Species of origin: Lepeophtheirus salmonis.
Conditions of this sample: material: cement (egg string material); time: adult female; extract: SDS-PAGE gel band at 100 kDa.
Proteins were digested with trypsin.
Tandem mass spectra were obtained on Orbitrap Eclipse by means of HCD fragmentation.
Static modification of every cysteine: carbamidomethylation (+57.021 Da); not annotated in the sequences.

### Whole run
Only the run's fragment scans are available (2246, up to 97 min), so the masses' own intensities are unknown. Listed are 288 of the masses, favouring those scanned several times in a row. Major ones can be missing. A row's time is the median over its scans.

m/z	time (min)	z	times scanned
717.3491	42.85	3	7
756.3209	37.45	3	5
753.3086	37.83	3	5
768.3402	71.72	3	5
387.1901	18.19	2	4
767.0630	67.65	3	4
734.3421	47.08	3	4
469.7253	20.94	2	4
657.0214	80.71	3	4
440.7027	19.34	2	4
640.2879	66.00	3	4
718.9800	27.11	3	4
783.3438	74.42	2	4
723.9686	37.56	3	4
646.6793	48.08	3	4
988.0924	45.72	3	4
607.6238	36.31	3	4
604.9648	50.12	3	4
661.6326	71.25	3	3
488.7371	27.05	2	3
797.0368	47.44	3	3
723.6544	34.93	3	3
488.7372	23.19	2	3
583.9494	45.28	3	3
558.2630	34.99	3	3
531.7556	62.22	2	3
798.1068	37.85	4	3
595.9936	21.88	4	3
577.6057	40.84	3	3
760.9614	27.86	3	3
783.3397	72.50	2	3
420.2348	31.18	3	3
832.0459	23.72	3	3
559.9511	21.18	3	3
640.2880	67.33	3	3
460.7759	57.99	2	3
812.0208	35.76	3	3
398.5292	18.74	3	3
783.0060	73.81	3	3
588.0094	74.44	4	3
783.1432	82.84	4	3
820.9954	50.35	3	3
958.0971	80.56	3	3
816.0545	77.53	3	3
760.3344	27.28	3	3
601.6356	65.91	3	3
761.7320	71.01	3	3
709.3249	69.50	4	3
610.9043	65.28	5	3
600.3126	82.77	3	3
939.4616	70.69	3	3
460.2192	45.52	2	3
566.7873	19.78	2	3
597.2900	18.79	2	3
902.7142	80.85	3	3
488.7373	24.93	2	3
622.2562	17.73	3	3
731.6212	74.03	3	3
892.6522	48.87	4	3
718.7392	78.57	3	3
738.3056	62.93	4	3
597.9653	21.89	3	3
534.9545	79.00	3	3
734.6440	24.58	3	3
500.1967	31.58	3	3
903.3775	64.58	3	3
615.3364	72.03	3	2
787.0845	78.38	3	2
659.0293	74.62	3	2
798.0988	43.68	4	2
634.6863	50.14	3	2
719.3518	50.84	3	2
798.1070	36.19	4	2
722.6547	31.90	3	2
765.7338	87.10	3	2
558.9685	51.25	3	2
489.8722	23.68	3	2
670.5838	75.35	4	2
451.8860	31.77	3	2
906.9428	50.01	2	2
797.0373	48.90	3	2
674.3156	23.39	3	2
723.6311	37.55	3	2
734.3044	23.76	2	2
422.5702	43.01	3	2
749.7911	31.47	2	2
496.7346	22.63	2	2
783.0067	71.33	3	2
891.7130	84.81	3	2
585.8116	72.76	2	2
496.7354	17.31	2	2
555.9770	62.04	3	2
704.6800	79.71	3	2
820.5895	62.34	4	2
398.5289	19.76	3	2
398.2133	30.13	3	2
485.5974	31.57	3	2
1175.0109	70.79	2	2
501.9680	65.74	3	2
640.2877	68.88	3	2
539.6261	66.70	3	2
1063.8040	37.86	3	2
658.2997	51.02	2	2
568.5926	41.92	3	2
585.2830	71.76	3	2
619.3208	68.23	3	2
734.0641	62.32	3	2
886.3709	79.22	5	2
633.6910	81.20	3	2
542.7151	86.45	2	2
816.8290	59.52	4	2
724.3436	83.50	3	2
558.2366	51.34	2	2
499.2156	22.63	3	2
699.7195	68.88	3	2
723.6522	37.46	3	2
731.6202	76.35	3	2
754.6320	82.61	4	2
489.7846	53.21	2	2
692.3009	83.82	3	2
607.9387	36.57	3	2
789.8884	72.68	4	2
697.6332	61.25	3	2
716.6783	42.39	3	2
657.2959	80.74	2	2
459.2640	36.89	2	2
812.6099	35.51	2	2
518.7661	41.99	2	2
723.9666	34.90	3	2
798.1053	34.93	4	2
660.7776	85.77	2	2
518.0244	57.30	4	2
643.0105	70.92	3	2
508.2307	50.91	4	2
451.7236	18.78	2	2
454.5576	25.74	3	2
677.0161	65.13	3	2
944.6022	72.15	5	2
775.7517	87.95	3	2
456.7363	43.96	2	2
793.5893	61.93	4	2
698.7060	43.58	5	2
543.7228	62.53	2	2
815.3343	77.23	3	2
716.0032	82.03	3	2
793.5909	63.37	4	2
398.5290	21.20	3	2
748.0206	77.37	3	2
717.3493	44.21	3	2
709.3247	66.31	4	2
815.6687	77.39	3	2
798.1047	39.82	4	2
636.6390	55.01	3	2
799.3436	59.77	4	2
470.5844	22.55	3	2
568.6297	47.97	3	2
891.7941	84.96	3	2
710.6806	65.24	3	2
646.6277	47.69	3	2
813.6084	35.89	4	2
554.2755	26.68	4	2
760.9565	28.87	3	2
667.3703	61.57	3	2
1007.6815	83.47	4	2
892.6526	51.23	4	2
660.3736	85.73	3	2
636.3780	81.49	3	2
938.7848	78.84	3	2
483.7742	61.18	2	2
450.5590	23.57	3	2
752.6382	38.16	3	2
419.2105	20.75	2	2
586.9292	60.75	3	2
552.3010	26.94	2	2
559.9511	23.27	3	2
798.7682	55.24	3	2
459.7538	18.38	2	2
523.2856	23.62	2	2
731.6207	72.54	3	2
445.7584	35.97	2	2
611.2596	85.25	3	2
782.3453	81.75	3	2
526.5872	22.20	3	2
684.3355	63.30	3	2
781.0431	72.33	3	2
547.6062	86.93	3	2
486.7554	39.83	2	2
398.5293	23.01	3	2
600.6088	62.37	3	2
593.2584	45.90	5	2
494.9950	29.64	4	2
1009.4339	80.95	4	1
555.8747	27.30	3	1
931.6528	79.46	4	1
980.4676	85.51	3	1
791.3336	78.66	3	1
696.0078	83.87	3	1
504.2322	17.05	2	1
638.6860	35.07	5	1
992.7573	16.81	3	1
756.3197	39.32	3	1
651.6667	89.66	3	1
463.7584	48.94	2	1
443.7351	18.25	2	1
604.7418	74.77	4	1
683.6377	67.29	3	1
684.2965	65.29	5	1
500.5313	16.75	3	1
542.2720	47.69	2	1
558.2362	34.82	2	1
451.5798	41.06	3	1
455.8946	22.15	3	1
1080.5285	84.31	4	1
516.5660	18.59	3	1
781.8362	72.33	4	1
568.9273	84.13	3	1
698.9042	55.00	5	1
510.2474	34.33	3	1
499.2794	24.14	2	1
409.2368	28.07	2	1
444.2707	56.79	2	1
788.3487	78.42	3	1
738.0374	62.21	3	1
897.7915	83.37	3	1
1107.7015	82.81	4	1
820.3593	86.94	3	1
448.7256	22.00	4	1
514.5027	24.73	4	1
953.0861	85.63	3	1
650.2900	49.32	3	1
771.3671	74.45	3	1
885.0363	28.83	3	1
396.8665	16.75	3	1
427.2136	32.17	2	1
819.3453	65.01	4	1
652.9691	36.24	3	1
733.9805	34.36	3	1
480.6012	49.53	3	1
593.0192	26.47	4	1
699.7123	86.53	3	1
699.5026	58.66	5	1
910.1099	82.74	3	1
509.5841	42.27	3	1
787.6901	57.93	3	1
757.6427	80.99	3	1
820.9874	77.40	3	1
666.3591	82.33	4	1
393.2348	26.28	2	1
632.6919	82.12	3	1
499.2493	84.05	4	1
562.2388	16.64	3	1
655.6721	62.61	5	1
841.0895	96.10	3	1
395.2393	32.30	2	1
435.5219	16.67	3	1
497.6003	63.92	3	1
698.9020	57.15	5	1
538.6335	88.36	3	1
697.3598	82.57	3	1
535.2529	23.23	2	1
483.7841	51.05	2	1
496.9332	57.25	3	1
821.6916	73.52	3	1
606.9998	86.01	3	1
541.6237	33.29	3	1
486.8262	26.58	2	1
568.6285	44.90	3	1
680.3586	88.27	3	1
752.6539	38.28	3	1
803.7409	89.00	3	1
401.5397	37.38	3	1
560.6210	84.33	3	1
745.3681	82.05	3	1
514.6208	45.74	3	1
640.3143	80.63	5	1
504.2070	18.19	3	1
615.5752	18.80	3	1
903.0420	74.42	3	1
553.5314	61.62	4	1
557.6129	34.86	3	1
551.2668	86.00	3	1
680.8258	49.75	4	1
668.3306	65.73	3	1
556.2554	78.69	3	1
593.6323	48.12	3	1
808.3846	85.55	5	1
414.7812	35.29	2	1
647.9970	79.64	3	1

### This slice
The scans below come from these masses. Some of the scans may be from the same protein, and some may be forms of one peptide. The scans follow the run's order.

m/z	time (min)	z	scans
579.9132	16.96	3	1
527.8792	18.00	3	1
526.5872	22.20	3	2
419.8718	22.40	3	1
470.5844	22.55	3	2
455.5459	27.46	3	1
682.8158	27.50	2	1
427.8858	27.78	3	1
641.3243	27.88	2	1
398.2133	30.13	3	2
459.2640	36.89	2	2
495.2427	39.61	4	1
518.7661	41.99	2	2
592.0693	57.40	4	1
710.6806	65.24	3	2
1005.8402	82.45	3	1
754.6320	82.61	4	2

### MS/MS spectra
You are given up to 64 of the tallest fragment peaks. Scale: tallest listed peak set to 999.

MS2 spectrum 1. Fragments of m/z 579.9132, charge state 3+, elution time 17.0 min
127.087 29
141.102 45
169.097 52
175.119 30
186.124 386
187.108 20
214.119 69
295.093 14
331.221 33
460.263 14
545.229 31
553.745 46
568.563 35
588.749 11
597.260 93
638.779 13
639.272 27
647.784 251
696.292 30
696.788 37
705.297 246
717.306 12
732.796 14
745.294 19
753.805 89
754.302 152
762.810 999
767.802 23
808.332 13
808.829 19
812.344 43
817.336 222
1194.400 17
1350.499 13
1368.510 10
Assignments: y1 +R 175.119, y2 +R 331.221, y3 +E 460.263, y8^2 553.745, y9^2 +S 597.260, y10^2 +T 647.784, y11^2 +D 705.297, y12^2 +D 762.810, y13^2 +V 812.344, b2 +NV 214.119, y9-NH3^2 588.749, y10-H2O^2 638.779, y10-NH3^2 639.272, y11-H2O^2 696.292, y11-NH3^2 696.788, y12-H2O^2 753.805, y12-NH3^2 754.302, a2 186.124
Proposed peptides: {"NVDDTSGYCHEERR": 0.99}

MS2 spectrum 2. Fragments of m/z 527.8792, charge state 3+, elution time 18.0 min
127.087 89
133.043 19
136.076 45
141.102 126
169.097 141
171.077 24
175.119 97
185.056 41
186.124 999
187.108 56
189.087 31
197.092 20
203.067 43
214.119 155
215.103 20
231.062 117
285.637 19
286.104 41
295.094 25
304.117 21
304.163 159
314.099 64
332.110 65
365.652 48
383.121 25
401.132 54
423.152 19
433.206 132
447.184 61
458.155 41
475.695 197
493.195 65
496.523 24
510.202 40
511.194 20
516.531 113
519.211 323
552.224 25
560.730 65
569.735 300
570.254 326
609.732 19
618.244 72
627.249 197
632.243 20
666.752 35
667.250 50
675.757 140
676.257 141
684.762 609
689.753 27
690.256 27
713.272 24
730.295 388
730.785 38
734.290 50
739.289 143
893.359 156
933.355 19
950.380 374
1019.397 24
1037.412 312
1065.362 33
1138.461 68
Relative to scan 1, this peptide measures about 156.10 Da lighter. Shared peaks include that scan's b2 and y1. Shifted by that mass, divided by the ion's charge: that scan's y3 to 304.163 (y2 here), y8^2 to 475.695 (y7^2 here), y9^2 to 519.211 (y8^2 here), y10^2 to 569.735 (y9^2 here), y11^2 to 627.249 (y10^2 here).
Assignments: y1 +R 175.119, y2 +E 304.163, y3 +E 433.206, y4^2 +H 285.637, y5 +C 730.295, y5^2 365.652, y6 +Y 893.359, y6^2 447.184, y7 +G 950.380, y7^2 475.695, y8 +S 1037.412, y8^2 519.211, y9 +T 1138.461, y9^2 569.735, y10^2 +D 627.249, y11^2 +D 684.762, y12^2 +V 734.290, b2 +NV 214.119, y5-NH3 713.272, y7-NH3 933.355, y8-H2O 1019.397, y8-H2O^2 510.202, y9-H2O^2 560.730, y10-H2O^2 618.244, y11-H2O^2 675.757, b2-NH3 197.092, a2 186.124, internal TS-H2O 171.077, internal VD-CO 187.108, internal TS 189.087, internal DD-CO 203.067, internal VD 215.103, internal DD 231.062, internal DTS-H2O 286.104, internal DTS 304.117, internal DDT-H2O 314.099, internal DDT 332.110, Imm-C(cam) 133.043, Imm-Y 136.076, y11-H2O^2 iso1 676.257
Proposed peptides: {"NVDDTSGYCHEER": 0.99}

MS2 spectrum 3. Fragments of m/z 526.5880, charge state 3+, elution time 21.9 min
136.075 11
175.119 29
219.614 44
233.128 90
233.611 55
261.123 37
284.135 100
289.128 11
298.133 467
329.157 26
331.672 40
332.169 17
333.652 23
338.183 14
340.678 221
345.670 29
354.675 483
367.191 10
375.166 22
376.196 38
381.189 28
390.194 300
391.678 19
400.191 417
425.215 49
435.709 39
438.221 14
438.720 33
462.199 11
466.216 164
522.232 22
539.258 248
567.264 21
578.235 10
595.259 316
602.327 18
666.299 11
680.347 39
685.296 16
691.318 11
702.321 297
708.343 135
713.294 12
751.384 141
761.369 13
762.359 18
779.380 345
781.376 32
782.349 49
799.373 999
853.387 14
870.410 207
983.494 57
Assignments: y1 +R 175.119, y2 +Y 338.183, y3 +S 425.215, y4 +N 539.258, y5 +Y 702.321, y6 +P 799.373, y6^2 400.191, y7 +A 870.410, y7^2 435.709, y8 +L 983.494, b3 +GRD 329.157, b4 +H 466.216, b4^2 233.611, b5 +E 595.259, b5^2 298.133, b6 +L 708.343, b6^2 354.675, b7 +A 779.380, b7^2 390.194, b8^2 +P 438.720, y4-NH3 522.232, y5-NH3 685.296, y6-NH3 782.349, y6-NH3^2 391.678, y7-NH3 853.387, b5-NH3 578.235, b5-H2O^2 289.128, b6-NH3 691.318, b6-H2O^2 345.670, b7-H2O 761.369, b7-NH3 762.359, b7-H2O^2 381.189, a4 438.221, a5 567.264, a6 680.347, a7 751.384, internal PY-CO 233.128, internal PY 261.123, internal PYN 375.166, internal PYNS 462.199, Imm-Y 136.075
Proposed peptides: {"GRDHELAPYNSYR": 0.99}

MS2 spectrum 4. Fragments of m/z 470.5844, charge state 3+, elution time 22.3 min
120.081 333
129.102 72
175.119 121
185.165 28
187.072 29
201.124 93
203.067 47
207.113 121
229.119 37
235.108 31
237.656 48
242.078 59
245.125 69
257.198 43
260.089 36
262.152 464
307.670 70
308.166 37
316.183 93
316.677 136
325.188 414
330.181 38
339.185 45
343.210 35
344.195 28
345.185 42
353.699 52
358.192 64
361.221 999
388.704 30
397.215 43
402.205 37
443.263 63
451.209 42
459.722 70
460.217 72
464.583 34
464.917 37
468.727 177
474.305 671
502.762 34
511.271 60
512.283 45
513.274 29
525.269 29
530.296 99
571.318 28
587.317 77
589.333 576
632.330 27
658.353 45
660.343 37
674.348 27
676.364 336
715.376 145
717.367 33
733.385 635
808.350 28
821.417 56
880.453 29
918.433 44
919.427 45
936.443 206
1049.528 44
Assignments: y1 +R 175.119, y2 +S 262.152, y3 +V 361.221, y4 +L 474.305, y4^2 237.656, y5 +D 589.333, y6 +S 676.364, y7 +G 733.385, y8 +F 880.453, b2 +KK 257.198, b2^2 129.102, b4 +GE 443.263, b5 +S 530.296, b6^2 +F 339.185, b8 +GS 821.417, b9 +D 936.443, b9^2 468.727, b10 +L 1049.528, b10^2 525.269, y2-NH3 245.125, y3-H2O 343.210, y3-NH3 344.195, y5-H2O 571.318, y6-H2O 658.353, y7-H2O 715.376, y7-H2O^2 358.192, b5-H2O 512.283, b6-NH3 660.343, b6-H2O^2 330.181, b8-H2O^2 402.205, b9-H2O 918.433, b9-H2O^2 459.722, b9-NH3^2 460.217, parent-H2O^3 464.583, internal GE 187.072, internal DL-CO 201.124, internal SD 203.067, internal SF-CO 207.113, internal DL 229.119, internal SF 235.108, internal GSD-H2O 242.078, internal GSD 260.089, Imm-F 120.081, parent-H2O^3 iso1 464.917
Proposed peptides: {"KKGESFGSDLVSR": 0.99}

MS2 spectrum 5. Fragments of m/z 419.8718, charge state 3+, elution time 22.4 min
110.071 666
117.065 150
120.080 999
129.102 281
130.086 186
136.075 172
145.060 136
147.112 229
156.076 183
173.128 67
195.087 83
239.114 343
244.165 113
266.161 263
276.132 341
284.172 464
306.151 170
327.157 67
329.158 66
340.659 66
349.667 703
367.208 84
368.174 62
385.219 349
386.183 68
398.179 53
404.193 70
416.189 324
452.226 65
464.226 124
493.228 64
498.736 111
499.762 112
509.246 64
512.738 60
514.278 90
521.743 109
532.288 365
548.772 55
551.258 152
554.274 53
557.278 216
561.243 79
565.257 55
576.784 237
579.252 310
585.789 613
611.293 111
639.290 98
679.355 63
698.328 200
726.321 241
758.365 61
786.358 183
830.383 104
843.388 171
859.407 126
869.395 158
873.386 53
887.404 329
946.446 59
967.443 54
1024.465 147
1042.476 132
Assignments: y1 +K 147.112, y2 +H 284.172, y3 +T 385.219, y4 +F 532.288, y5 +F 679.355, y7^2 +RY 499.762, y8^2 +D 557.278, y9^2 +G 585.789, b2 +SG 145.060, b4 +DR 416.189, b5 +Y 579.252, b6 +F 726.321, b7 +F 873.386, y1-H2O 129.102, y1-NH3 130.086, y2-H2O 266.161, y3-H2O 367.208, y4-H2O 514.278, y9-H2O^2 576.784, b4-H2O 398.179, b5-H2O 561.243, a2 117.065, a5 551.258, a6 698.328, internal TH 239.114, internal GDR 329.158, internal FTH-H2O 368.174, internal FTH 386.183, Imm-H 110.071, Imm-F 120.080, Imm-Y 136.075
Proposed peptides: {"SGDRYFFTHK": 0.99}

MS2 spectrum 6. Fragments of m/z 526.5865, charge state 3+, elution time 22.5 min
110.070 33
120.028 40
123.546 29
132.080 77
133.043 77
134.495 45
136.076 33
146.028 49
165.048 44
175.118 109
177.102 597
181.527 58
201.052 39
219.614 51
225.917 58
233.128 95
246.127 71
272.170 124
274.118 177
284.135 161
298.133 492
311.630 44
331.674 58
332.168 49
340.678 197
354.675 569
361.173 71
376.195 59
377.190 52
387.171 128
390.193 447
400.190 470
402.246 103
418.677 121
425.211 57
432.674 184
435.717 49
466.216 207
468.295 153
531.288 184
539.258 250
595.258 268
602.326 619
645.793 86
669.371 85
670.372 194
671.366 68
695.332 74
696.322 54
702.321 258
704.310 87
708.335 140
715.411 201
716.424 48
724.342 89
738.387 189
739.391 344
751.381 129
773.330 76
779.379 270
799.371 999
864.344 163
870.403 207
Same precursor as scan 3. The peaks in common include that scan's b7^2, y1, y3, y4, y5, y6, y6^2 and y7.
Assignments: y1 +R 175.118, y3 +SY 425.211, y4 +N 539.258, y5 +Y 702.321, y6 +P 799.371, y6^2 400.190, y7 +A 870.403, b4 466.216, b5 +E 595.258, b5^2 298.133, b6 +L 708.335, b6^2 354.675, b7 +A 779.379, b7^2 390.193, a7 751.381, Imm-H 110.070, Imm-Y 136.076
Proposed peptides: {"GRDHELAPYNSYR": 0.99}

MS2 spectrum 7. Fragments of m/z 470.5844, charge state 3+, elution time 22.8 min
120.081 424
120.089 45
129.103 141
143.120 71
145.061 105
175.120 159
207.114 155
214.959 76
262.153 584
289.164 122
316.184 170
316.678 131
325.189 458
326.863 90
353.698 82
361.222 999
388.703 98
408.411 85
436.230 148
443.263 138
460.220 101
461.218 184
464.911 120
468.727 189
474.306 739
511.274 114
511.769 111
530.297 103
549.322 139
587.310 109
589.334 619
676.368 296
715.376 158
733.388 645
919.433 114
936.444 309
Same precursor as scan 4. Shared peaks include that scan's b9^2, y1, y2, y3, y4, y5, y6 and y7.
Assignments: y1 +R 175.120, y2 +S 262.153, y3 +V 361.222, y4 +L 474.306, y5 +D 589.334, y6 +S 676.368, y7 +G 733.388, b2^2 +KK 129.103, b4 +GE 443.263, b5 +S 530.297, b9 936.444, b9^2 468.727, y7-H2O 715.376, parent-NH3^3 464.911, internal GS 145.061, Imm-F 120.081
Proposed peptides: {"KKGESFGSDLVSR": 0.99}

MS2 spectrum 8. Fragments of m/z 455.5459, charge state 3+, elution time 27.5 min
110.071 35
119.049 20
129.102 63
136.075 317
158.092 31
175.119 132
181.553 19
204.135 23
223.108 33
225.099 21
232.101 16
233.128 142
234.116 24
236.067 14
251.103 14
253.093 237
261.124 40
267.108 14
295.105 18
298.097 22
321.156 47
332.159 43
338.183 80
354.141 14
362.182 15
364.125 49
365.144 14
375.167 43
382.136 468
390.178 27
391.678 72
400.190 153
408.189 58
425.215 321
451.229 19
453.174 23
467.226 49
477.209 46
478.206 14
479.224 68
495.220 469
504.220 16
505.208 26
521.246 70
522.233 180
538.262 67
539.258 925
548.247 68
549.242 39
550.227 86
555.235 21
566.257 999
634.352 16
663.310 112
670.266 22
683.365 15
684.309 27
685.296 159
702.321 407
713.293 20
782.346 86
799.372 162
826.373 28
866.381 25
Compared with scan 6, this peptide measures about 213.12 Da lighter. Recurring here: that scan's y1, y3, y4, y5, y6 and y6^2. Moved by the same mass: that scan's b4 to 253.093 (b2 here), b5 to 382.136 (b3 here), b6 to 495.220 (b4 here), b7 to 566.257 (b5 here).
Assignments: y1 +R 175.119, y2 +Y 338.183, y3 +S 425.215, y4 +N 539.258, y5 +Y 702.321, y6 +P 799.372, y6^2 400.190, b2 +DH 253.093, b3 +E 382.136, b4 +L 495.220, b5 +A 566.257, b6 +P 663.310, b6^2 332.159, b7 +Y 826.373, y1-NH3 158.092, y2-NH3 321.156, y3-NH3 408.189, y4-H2O 521.246, y4-NH3 522.233, y4-H2O^2 261.124, y5-H2O 684.309, y5-NH3 685.296, y6-NH3 782.346, y6-NH3^2 391.678, b3-H2O 364.125, b4-H2O 477.209, b5-H2O 548.247, a2 225.099, a3 354.141, a4 467.226, a5 538.262, internal SY-CO 223.108, internal SY 251.103, internal HE 267.108, internal YNS 365.144, internal PYN 375.167, internal HELA 451.229, Imm-H 110.071, Imm-Y 136.075
Proposed peptides: {"DHELAPYNSYR": 0.99}

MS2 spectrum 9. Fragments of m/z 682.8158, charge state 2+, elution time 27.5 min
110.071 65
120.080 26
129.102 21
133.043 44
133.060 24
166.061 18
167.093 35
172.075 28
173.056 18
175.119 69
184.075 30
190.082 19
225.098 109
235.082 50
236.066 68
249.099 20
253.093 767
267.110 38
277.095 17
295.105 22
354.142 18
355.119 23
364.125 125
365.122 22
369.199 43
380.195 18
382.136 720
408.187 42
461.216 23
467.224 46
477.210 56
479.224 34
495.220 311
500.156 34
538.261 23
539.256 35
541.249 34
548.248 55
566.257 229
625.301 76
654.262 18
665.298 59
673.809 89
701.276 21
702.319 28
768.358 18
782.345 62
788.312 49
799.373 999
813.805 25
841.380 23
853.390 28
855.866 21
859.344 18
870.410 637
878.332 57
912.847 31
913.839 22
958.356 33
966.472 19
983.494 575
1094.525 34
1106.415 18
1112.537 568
Same neutral mass as scan 8, at another charge and at about the same time. Recurring here: scan 8's b2, b3, b4, b5, y1, y4, y5 and y6.
Assignments: y1 +R 175.119, y4 +NSY 539.256, y5 +Y 702.319, y6 +P 799.373, y7 +A 870.410, y8 +L 983.494, y9 +E 1112.537, y10^2 +H 625.301, b2 +DH 253.093, b3 +E 382.136, b4 +L 495.220, b5 +A 566.257, y3-NH3 408.187, y6-NH3 782.345, y7-NH3 853.390, y8-NH3 966.472, y9-H2O 1094.525, b2-H2O 235.082, b3-H2O 364.125, b4-H2O 477.210, b5-H2O 548.248, a2 225.098, a3 354.142, a4 467.224, a5 538.261, parent-H2O^2 673.809, internal HE-H2O 249.099, internal HE 267.110, internal HEL 380.195, Imm-H 110.071
Proposed peptides: {"DHELAPYNSYR": 0.99}

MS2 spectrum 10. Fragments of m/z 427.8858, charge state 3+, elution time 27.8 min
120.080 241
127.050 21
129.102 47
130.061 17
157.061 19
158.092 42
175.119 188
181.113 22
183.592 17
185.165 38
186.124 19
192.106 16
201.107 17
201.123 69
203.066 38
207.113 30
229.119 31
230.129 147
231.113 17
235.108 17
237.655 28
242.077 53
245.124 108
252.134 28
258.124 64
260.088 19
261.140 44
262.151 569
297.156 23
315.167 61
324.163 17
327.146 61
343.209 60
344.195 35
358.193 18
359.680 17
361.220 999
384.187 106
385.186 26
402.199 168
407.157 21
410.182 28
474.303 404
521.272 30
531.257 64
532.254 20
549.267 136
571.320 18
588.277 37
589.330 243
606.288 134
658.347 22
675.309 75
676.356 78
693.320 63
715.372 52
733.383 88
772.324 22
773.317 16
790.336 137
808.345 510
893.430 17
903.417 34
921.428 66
Relative to scan 4, the neutral mass is about 128.10 Da lighter. Shared peaks include scan 4's y1, y2, y3, y4, y4^2, y5, y6 and y7. Moved by the same mass: that scan's b4 to 315.167 (b3 here), b5 to 402.199 (b4 here), b8 to 693.320 (b7 here), b9 to 808.345 (b8 here), b10 to 921.428 (b9 here).
Assignments: y1 +R 175.119, y2 +S 262.151, y3 +V 361.220, y3^2 181.113, y4 +L 474.303, y4^2 237.655, y5 +D 589.330, y6 +S 676.356, y7 +G 733.383, y11^3 385.186, b2 +KG 186.124, b3 +E 315.167, b4 +S 402.199, b5 +F 549.267, b6 +G 606.288, b7 +S 693.320, b8 +D 808.345, b9 +L 921.428, y1-NH3 158.092, y2-NH3 245.124, y3-H2O 343.209, y3-NH3 344.195, y5-H2O 571.320, y6-H2O 658.347, y7-H2O 715.372, y7-H2O^2 358.193, b3-H2O 297.156, b4-H2O 384.187, b5-H2O 531.257, b6-H2O 588.277, b7-H2O 675.309, b8-H2O 790.336, b9-H2O 903.417, a5 521.272, a9 893.430, internal DL-CO 201.123, internal SD 203.066, internal SF-CO 207.113, internal DL 229.119, internal SF 235.108, internal GSD-H2O 242.077, internal GSD 260.088, internal FGSD 407.157, Imm-F 120.080
Proposed peptides: {"KGESFGSDLVSR": 0.99}

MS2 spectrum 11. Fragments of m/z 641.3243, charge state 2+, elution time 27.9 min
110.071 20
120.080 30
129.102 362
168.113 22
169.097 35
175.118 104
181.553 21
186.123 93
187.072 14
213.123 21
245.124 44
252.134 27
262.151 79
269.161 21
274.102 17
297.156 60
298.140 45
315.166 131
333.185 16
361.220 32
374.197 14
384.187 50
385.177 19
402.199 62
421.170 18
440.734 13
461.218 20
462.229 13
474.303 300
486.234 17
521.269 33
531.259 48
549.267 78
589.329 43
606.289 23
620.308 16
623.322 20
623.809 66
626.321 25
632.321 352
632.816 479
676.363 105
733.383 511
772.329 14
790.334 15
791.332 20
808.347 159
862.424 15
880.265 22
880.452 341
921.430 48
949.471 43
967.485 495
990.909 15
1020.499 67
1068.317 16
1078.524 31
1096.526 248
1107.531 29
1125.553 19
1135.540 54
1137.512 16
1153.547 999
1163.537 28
Same neutral mass as scan 10, at another charge and at about the same time. Recurring here: that scan's b9, y1, y2, y3, y4, y5, y6 and y7.
Assignments: y1 +R 175.118, y2 +S 262.151, y3 +V 361.220, y4 +L 474.303, y5 +D 589.329, y6 +S 676.363, y7 +G 733.383, y8 +F 880.452, y8^2 440.734, y9 +S 967.485, y10 +E 1096.526, y11 +G 1153.547, b2 +KG 186.123, b3 +E 315.166, b4 +S 402.199, b5 +F 549.267, b6 +G 606.289, b8 +SD 808.347, b9 +L 921.430, b9^2 461.218, b10 +V 1020.499, b11 +S 1107.531, y2-NH3 245.124, y9-H2O 949.471, y10-H2O 1078.524, y11-H2O 1135.540, b2-H2O 168.113, b2-NH3 169.097, b3-H2O 297.156, b3-NH3 298.140, b4-H2O 384.187, b5-H2O 531.259, b8-H2O 790.334, a5 521.269, parent-H2O^2 632.321, parent-NH3^2 632.816, internal GE 187.072, internal GES 274.102, internal GESF 421.170, Imm-F 120.080
Proposed peptides: {"KGESFGSDLVSR": 0.99}

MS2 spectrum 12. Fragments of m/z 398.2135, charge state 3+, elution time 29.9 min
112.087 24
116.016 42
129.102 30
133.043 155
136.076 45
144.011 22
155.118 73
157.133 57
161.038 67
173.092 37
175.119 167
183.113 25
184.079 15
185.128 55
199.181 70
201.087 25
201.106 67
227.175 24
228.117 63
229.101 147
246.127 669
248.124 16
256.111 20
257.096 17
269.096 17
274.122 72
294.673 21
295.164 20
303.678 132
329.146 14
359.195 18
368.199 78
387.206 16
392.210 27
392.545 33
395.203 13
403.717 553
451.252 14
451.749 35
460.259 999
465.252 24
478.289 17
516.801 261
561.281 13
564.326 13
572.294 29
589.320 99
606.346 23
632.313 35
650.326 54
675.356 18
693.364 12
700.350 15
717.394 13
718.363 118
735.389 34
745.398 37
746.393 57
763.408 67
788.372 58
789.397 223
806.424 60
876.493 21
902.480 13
Assignments: y1 +R 175.119, y3 +FR 478.289, y4 +Q 606.346, y4^2 303.678, y5 +E 735.389, y5^2 368.199, y6 +A 806.424, y6^2 403.717, y7^2 +I 460.259, y8^2 +L 516.801, b2 +CL 274.122, b3 +I 387.206, y4-NH3 589.320, y4-NH3^2 295.164, y5-NH3 718.363, y5-H2O^2 359.195, y6-NH3 789.397, y6-NH3^2 395.203, y7-NH3 902.480, y7-H2O^2 451.252, y7-NH3^2 451.749, b2-H2O 256.111, a1 133.043, a2 246.127, parent-H2O^3 392.210, internal IA-CO 157.133, internal AE-CO 173.092, internal IA 185.128, internal LI-CO 199.181, internal AE 201.087, internal LI 227.175, internal AEQ 329.146, internal EQFR 561.281, Imm-R-NH3 112.087, parent-H2O^3 iso1 392.545
Proposed peptides: {"CLIAEQFRR": 0.99}

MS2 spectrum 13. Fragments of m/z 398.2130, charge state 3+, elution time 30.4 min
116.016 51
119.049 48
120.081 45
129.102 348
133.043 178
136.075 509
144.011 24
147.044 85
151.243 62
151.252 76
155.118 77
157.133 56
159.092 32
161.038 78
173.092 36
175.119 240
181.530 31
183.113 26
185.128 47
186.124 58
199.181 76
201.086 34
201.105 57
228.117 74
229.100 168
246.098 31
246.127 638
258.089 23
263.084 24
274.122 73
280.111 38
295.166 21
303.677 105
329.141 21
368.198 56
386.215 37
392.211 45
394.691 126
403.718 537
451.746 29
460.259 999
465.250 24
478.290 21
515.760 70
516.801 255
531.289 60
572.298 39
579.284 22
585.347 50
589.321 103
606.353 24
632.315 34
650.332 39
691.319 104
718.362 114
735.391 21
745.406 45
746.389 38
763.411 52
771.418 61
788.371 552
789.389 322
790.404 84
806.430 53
The same precursor as scan 12. Recurring here: that scan's y4, y4^2, y5, y5^2, y6, y6^2, y7^2 and y8^2.
Assignments: y1 +R 175.119, y3 +FR 478.290, y4 +Q 606.353, y4^2 303.677, y5 +E 735.391, y5^2 368.198, y6 +A 806.430, y6^2 403.718, y7^2 +I 460.259, y8^2 +L 516.801, b2 +CL 274.122, y4-NH3 589.321, y4-NH3^2 295.166, y5-NH3 718.362, y7-NH3^2 451.746, a1 133.043, a2 246.127, parent-H2O^3 392.211, internal IA-CO 157.133, internal AE-CO 173.092, internal IA 185.128, internal AE 201.086, Imm-F 120.081
Proposed peptides: {"CLIAEQFRR": 0.99}

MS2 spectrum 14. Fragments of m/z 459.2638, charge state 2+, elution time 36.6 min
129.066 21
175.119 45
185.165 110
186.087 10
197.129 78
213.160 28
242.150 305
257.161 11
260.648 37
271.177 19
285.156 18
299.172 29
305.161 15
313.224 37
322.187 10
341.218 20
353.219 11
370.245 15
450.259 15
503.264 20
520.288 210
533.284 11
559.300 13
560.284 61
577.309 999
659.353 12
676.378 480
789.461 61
Assignments: y1 +R 175.119, y2 +F 322.187, y4 +PT 520.288, y4^2 260.648, y5 +G 577.309, y6 +V 676.378, y7 +L 789.461, b2 +GA 129.066, b3 +L 242.150, b4 +V 341.218, y2-NH3 305.161, y4-NH3 503.264, y5-H2O 559.300, y5-NH3 560.284, y6-NH3 659.353, a4 313.224, parent-H2O^2 450.259, internal LV-CO 185.165, internal LV 213.160
Proposed peptides: {"GALVGPTFR": 0.99}

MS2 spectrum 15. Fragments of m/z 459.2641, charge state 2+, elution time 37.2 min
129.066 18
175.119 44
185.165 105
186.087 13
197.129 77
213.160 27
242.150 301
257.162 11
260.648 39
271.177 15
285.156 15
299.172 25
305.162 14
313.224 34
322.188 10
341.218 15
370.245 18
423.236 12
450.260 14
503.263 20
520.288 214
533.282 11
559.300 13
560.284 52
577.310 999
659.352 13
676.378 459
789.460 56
The same precursor as scan 14. The peaks in common include scan 14's b4, y1, y2, y4, y4^2, y5, y6 and y7.
Assignments: y1 +R 175.119, y2 +F 322.188, y3 +T 423.236, y4 +P 520.288, y4^2 260.648, y5 +G 577.310, y6 +V 676.378, y7 +L 789.460, b2 +GA 129.066, b3 +L 242.150, b4 +V 341.218, y2-NH3 305.162, y4-NH3 503.263, y5-H2O 559.300, y5-NH3 560.284, y6-NH3 659.352, a4 313.224, parent-H2O^2 450.260, internal LV-CO 185.165, internal LV 213.160
Proposed peptides: {"GALVGPTFR": 0.99}

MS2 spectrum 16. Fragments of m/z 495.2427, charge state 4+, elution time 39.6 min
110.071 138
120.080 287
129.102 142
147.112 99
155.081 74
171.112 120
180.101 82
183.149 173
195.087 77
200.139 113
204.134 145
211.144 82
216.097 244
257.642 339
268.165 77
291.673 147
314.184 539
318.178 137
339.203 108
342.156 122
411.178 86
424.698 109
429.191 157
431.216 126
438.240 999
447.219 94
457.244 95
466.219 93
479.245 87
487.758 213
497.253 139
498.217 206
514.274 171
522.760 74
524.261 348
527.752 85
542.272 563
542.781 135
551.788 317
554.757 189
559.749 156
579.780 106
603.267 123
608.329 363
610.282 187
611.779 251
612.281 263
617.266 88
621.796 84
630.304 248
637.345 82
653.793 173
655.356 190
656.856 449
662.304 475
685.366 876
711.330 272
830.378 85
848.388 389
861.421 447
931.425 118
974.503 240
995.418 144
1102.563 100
Assignments: y1 +K 147.112, y2 +G 204.134, y3 +N 318.178, y4 +E 447.219, y5 +Y 610.282, y6 +T 711.330, y7 +H 848.388, y7^2 424.698, y8 +M[Oxidation] 995.418, y8^2 498.217, y9^2 +I 554.757, y10^2 +N 611.779, y11^2 +T 662.304, b3 +FGH 342.156, b4 +S 429.191, b5 +L 542.272, b6 +I 655.356, y1-H2O 129.102, y7-H2O 830.378, y8-CH4SO 931.425, y8-CH4SO^2 466.219, y9-CH4SO^2 522.760, y10-CH4SO^2 579.780, y10-NH3^2 603.267, y11-CH4SO^2 630.304, y11-NH3^2 653.793, b4-H2O 411.178, b5-H2O 524.261, b6-H2O 637.345, a5 514.274, parent-CH4SO^4 479.245, Imm-H 110.071, Imm-F 120.080, y10^2 iso1 612.281
Proposed peptides: {"FGHSLITNIM[Oxidation]HTYENGK": 0.99}

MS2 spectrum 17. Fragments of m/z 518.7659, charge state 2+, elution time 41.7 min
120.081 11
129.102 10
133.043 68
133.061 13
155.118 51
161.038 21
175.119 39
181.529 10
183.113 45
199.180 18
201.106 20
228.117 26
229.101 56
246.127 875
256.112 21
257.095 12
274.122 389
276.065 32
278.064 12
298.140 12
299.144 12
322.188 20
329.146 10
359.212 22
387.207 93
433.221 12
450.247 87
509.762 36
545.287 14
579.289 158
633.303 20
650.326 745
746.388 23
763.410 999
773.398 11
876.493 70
Relative to scan 13, the neutral mass is about 156.10 Da lighter. Shared peaks include that scan's b2 and y1. Shifted by that mass: that scan's y3 to 322.188 (y2 here), y4 to 450.247 (y3 here), y5 to 579.289 (y4 here), y6 to 650.326 (y5 here).
Assignments: y1 +R 175.119, y2 +F 322.188, y3 +Q 450.247, y4 +E 579.289, y5 +A 650.326, y6 +I 763.410, y7 +L 876.493, b2 +CL 274.122, b3 +I 387.207, y3-NH3 433.221, y5-NH3 633.303, y6-NH3 746.388, b2-H2O 256.112, a1 133.043, a2 246.127, a3 359.212, parent-H2O^2 509.762, internal AEQ 329.146, Imm-F 120.081
Proposed peptides: {"CLIAEQFR": 0.99}

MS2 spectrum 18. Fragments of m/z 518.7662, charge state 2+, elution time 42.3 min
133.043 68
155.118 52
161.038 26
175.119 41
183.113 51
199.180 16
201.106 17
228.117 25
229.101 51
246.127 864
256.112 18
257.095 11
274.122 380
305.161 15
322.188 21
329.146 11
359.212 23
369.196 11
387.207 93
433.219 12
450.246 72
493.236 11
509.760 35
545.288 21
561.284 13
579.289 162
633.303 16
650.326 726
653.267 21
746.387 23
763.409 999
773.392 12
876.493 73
The same precursor as scan 17. Shared peaks include that scan's b3, y1, y2, y3, y4, y5, y6 and y7.
Assignments: y1 +R 175.119, y2 +F 322.188, y3 +Q 450.246, y4 +E 579.289, y5 +A 650.326, y6 +I 763.409, y7 +L 876.493, b2 +CL 274.122, b3 +I 387.207, y2-NH3 305.161, y3-NH3 433.219, y4-H2O 561.284, y5-NH3 633.303, y6-NH3 746.387, b2-H2O 256.112, b3-H2O 369.196, a1 133.043, a2 246.127, a3 359.212, parent-H2O^2 509.760, internal AEQ 329.146
Proposed peptides: {"CLIAEQFR": 0.99}

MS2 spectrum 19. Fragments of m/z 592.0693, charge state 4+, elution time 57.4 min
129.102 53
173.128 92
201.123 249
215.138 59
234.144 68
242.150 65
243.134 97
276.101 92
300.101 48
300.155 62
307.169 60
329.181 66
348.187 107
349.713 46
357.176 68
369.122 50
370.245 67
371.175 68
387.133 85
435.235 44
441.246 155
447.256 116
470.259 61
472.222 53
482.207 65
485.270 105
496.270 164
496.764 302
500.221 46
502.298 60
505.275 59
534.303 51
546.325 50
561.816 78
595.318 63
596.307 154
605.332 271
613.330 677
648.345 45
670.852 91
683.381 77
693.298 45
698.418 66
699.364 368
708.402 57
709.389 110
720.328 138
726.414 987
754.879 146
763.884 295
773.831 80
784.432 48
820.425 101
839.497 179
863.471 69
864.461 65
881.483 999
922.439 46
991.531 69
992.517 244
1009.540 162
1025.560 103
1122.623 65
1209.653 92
Assignments: y2 +SK 234.144, y3 +N 348.187, y4 +V 447.256, y5 +V 546.325, y6 +H 683.381, y7 +T 784.432, y8 +P 881.483, y8^2 441.246, y9 +Q 1009.540, y9^2 505.275, y10 +I 1122.623, y10^2 561.816, y11 +S 1209.653, y11^2 605.332, y12^2 +M 670.852, y13^2 +G 699.364, y14^2 +E 763.884, y15^2 +L 820.425, b3 +KQI 370.245, b4 +D 485.270, b5 +Q 613.330, b5^2 307.169, b6 +I 726.414, b7 +L 839.497, b9 +EG 1025.560, y1-H2O 129.102, y8-H2O 863.471, y8-NH3 864.461, y9-H2O 991.531, y9-NH3 992.517, y9-H2O^2 496.270, y9-NH3^2 496.764, y14-H2O^2 754.879, b5-H2O 595.318, b5-NH3 596.307, b6-H2O 708.402, b6-NH3 709.389, a6 698.418, internal SI-CO 173.128, internal SI 201.123, internal LE-CO 215.138, internal QI 242.150, internal LE 243.134, internal GMS 276.101, internal LEG 300.155, internal SIQ 329.181, internal QID 357.176, internal PTHV 435.235, internal IDQI 470.259, internal PTHVV 534.303, internal PTHVVN 648.345
Proposed peptides: {"KQIDQILEGMSIQPTHVVNSK": 0.99}

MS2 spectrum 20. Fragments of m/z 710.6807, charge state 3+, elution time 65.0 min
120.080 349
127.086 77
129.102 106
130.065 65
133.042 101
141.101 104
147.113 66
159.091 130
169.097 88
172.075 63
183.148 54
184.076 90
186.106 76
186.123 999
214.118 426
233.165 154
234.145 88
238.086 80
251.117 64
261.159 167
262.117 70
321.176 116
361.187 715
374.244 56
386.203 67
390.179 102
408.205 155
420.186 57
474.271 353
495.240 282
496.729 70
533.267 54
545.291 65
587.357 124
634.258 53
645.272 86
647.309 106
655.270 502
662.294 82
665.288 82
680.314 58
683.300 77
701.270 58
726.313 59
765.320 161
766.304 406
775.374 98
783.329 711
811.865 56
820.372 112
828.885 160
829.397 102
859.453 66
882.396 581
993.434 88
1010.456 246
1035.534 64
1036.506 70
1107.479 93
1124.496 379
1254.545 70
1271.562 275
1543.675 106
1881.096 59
Assignments: y1 +K 147.113, y2 +S 234.145, y3 +S 321.176, y4 +S 408.205, y5 +S 495.240, y6 +C 655.270, y7 +Q 783.329, y8 +V 882.396, y9 +Q 1010.456, y10 +N 1124.496, y11 +F 1271.562, y14 +GSQ 1543.675, y15^2 +I 828.885, b2 +NV 214.118, b3 +F 361.187, b4 +I 474.271, b5 +I 587.357, y1-H2O 129.102, y7-H2O 765.320, y7-NH3 766.304, y9-NH3 993.434, y9-H2O^2 496.729, y10-NH3 1107.479, y11-NH3 1254.545, y15-NH3^2 820.372, a2 186.123, internal FI-CO 233.165, internal FI 261.159, internal FN 262.117, internal FII 374.244, internal IGSQ 386.203, internal QFN 390.179, internal GSQF 420.186, Imm-F 120.080, Imm-C(cam) 133.042
Proposed peptides: {"NVFIIGSQFNQVQCSSSSK": 0.99}

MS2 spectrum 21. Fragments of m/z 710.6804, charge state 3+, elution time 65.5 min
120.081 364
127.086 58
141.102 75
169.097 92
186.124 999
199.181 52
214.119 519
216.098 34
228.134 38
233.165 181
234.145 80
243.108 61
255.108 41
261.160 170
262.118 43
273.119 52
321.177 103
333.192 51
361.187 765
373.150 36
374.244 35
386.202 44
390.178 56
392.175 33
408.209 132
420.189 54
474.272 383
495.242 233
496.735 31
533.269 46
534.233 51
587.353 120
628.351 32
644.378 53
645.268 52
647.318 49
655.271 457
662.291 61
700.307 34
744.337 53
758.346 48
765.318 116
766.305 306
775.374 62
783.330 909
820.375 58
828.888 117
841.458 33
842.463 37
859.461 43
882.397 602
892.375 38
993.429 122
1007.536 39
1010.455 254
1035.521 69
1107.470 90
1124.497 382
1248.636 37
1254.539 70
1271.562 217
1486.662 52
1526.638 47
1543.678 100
The same precursor as scan 20. The peaks in common include that scan's y6, y7, y8, y9, y10, y11, y14 and y15^2.
Assignments: y2 +SK 234.145, y3 +S 321.177, y4 +S 408.209, y5 +S 495.242, y6 +C 655.271, y7 +Q 783.330, y8 +V 882.397, y9 +Q 1010.455, y10 +N 1124.497, y11 +F 1271.562, y13 +SQ 1486.662, y14 +G 1543.678, y15^2 +I 828.888, b2 +NV 214.119, b3 +F 361.187, b4 +I 474.272, b5 +I 587.353, b6 +G 644.378, b8 +SQ 859.461, b11 +FNQ 1248.636, y7-H2O 765.318, y7-NH3 766.305, y9-NH3 993.429, y10-NH3 1107.470, y11-NH3 1254.539, y14-NH3 1526.638, y15-NH3^2 820.375, b8-H2O 841.458, a2 186.124, a3 333.192, internal SQ 216.098, internal QV 228.134, internal FI-CO 233.165, internal NQ 243.108, internal GSQ-H2O 255.108, internal FI 261.160, internal FN 262.118, internal GSQ 273.119, internal FII 374.244, internal IGSQ 386.202, internal QFN 390.178, internal GSQF 420.189, Imm-F 120.081
Proposed peptides: {"NVFIIGSQFNQVQCSSSSK": 0.99}

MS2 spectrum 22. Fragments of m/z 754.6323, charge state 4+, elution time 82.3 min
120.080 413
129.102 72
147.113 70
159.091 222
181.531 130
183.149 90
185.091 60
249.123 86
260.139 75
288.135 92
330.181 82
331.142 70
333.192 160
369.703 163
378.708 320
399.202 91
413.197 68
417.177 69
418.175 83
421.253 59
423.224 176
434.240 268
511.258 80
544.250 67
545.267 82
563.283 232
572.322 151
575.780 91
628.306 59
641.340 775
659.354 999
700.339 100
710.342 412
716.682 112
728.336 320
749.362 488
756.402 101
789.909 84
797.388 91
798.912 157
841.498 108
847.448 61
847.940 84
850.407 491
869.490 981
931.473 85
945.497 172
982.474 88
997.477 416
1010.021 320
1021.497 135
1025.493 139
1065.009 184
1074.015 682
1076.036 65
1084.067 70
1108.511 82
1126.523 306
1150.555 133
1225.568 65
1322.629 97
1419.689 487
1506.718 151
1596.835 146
Assignments: y1 +K 147.113, y2 +W 333.192, y3 +T 434.240, y4 +E 563.283, y5 +W 749.362, y6 +T 850.407, y7 +F 997.477, y8 +E 1126.523, y10 +PV 1322.629, y11 +P 1419.689, y11^2 710.342, y12 +S 1506.718, y17^2 1025.493, y18^2 +P 1074.015, b5 572.322, b6 +S 659.354, b6^2 330.181, b7 +P 756.402, b7^2 378.708, b8 +L 869.490, b15 1596.835, b15^2 798.912, b16^2 +P 847.448, b18^2 +PV 945.497, b19^2 +E 1010.021, y1-H2O 129.102, y4-H2O 545.267, y8-H2O 1108.511, y18-H2O^2 1065.009, b6-H2O 641.340, b7-H2O^2 369.703, b15-H2O^2 789.909, a8 841.498, internal SP 185.091, internal TF 249.123, internal TW-CO 260.139, internal TW 288.135, internal LCG 331.142, internal TWE 417.177, internal CGLS 418.175, internal PPVE 423.224, Imm-F 120.080, Imm-W 159.091
Proposed peptides: {"KLCGLSPLPSTFAHSPPVEFTWETWK": 0.99}

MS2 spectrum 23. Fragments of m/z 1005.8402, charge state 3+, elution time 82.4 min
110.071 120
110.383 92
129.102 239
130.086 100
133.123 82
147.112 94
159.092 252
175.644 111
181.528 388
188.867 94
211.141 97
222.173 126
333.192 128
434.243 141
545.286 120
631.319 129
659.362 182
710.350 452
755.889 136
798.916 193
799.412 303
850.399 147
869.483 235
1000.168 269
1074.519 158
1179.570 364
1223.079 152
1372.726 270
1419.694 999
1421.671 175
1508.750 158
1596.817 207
The same neutral mass as scan 22, in a different charge state and at about the same time. The peaks in common include that scan's b15, b15^2, y1, y2, y3, y6, y11 and y11^2.
Assignments: y1 +K 147.112, y2 +W 333.192, y3 +T 434.243, y6 +TWE 850.399, y11 1419.694, y11^2 710.350, b6 659.362, b8 +PL 869.483, b13 1372.726, b15 +HS 1596.817, b15^2 798.916, y1-H2O 129.102, y1-NH3 130.086, parent-NH3^3 1000.168, Imm-H 110.071, Imm-W 159.092, b15^2 iso1 799.412
Proposed peptides: {"KLCGLSPLPSTFAHSPPVEFTWETWK": 0.90}

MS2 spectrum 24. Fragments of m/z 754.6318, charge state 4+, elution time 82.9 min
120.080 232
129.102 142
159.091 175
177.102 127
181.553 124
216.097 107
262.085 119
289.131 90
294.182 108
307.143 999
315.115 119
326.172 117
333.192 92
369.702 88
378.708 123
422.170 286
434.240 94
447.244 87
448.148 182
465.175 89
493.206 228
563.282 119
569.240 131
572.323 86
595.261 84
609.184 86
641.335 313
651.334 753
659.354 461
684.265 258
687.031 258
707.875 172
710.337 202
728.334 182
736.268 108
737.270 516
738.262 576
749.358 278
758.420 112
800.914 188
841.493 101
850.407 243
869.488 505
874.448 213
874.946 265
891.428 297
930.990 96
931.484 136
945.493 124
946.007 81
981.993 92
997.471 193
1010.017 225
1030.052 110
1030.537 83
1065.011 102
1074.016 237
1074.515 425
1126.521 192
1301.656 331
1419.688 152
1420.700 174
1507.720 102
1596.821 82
Same neutral mass as scan 23, at another charge and at about the same time. The peaks in common include scan 23's b6, b8, b15, y2, y3, y6 and y11.
Assignments: y2 +WK 333.192, y3 +T 434.240, y4 +E 563.282, y5 +W 749.358, y6 +T 850.407, y7 +F 997.471, y8 +E 1126.521, y11 +PPV 1419.688, y18^2 1074.016, b5 572.323, b6 +S 659.354, b7^2 +P 378.708, b8 +L 869.488, b15 1596.821, b18^2 +PPV 945.493, b19^2 +E 1010.017, y1-H2O 129.102, y18-H2O^2 1065.011, b6-H2O 641.335, b7-H2O^2 369.702, a8 841.493, internal PPV 294.182, internal PVE 326.172, Imm-F 120.080, Imm-W 159.091, y18^2 iso1 1074.515, y11 iso1 1420.700
Proposed peptides: {"KLCGLSPLPSTFAHSPPVEFTWETWK": 0.90}

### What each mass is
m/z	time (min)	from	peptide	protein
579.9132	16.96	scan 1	NVDDTSGYCHEERR	Female cement gland peroxidase 2 (A0A649ZUF4)
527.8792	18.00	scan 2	NVDDTSGYCHEER	Female cement gland peroxidase 2 (A0A649ZUF4)
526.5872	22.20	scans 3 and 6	GRDHELAPYNSYR	Female cement gland peroxidase 2 (A0A649ZUF4)
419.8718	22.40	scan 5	SGDRYFFTHK	Female cement gland peroxidase 2 (A0A649ZUF4)
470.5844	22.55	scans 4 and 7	KKGESFGSDLVSR	Female cement gland peroxidase 2 (A0A649ZUF4)
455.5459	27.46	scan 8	DHELAPYNSYR	Female cement gland peroxidase 2 (A0A649ZUF4)
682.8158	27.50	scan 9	DHELAPYNSYR	Female cement gland peroxidase 2 (A0A649ZUF4)
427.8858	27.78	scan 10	KGESFGSDLVSR	Female cement gland peroxidase 2 (A0A649ZUF4)
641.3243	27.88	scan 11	KGESFGSDLVSR	Female cement gland peroxidase 2 (A0A649ZUF4)
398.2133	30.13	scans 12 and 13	CLIAEQFRR	Female cement gland peroxidase 2 (A0A649ZUF4)
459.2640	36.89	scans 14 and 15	GALVGPTFR	Female cement gland peroxidase 2 (A0A649ZUF4)
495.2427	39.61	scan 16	FGHSLITNIM[Oxidation]HTYENGK	Female cement gland peroxidase 2 (A0A649ZUF4)
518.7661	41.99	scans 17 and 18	CLIAEQFR	Female cement gland peroxidase 2 (A0A649ZUF4)
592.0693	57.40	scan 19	KQIDQILEGMSIQPTHVVNSK	Female cement gland peroxidase 2 (A0A649ZUF4)
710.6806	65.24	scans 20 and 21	NVFIIGSQFNQVQCSSSSK	Female cement gland peroxidase 2 (A0A649ZUF4)
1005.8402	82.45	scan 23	KLCGLSPLPSTFAHSPPVEFTWETWK	Female cement gland peroxidase 2 (A0A649ZUF4)
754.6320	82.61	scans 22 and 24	KLCGLSPLPSTFAHSPPVEFTWETWK	Female cement gland peroxidase 2 (A0A649ZUF4)

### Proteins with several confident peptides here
- Scans 1, 2, 3, 4, 5, 6, 7, 8, 9, 10, 11, 12, 13, 14, 15, 16, 17, 18, 19, 20, 21, 22, 23 and 24: 14 peptides of Female cement gland peroxidase 2 (A0A649ZUF4). These scans cover residues 403-419, 439-459, 471-483, 488-526, 552-569, 572-595 and 619-637 of its 951 residues.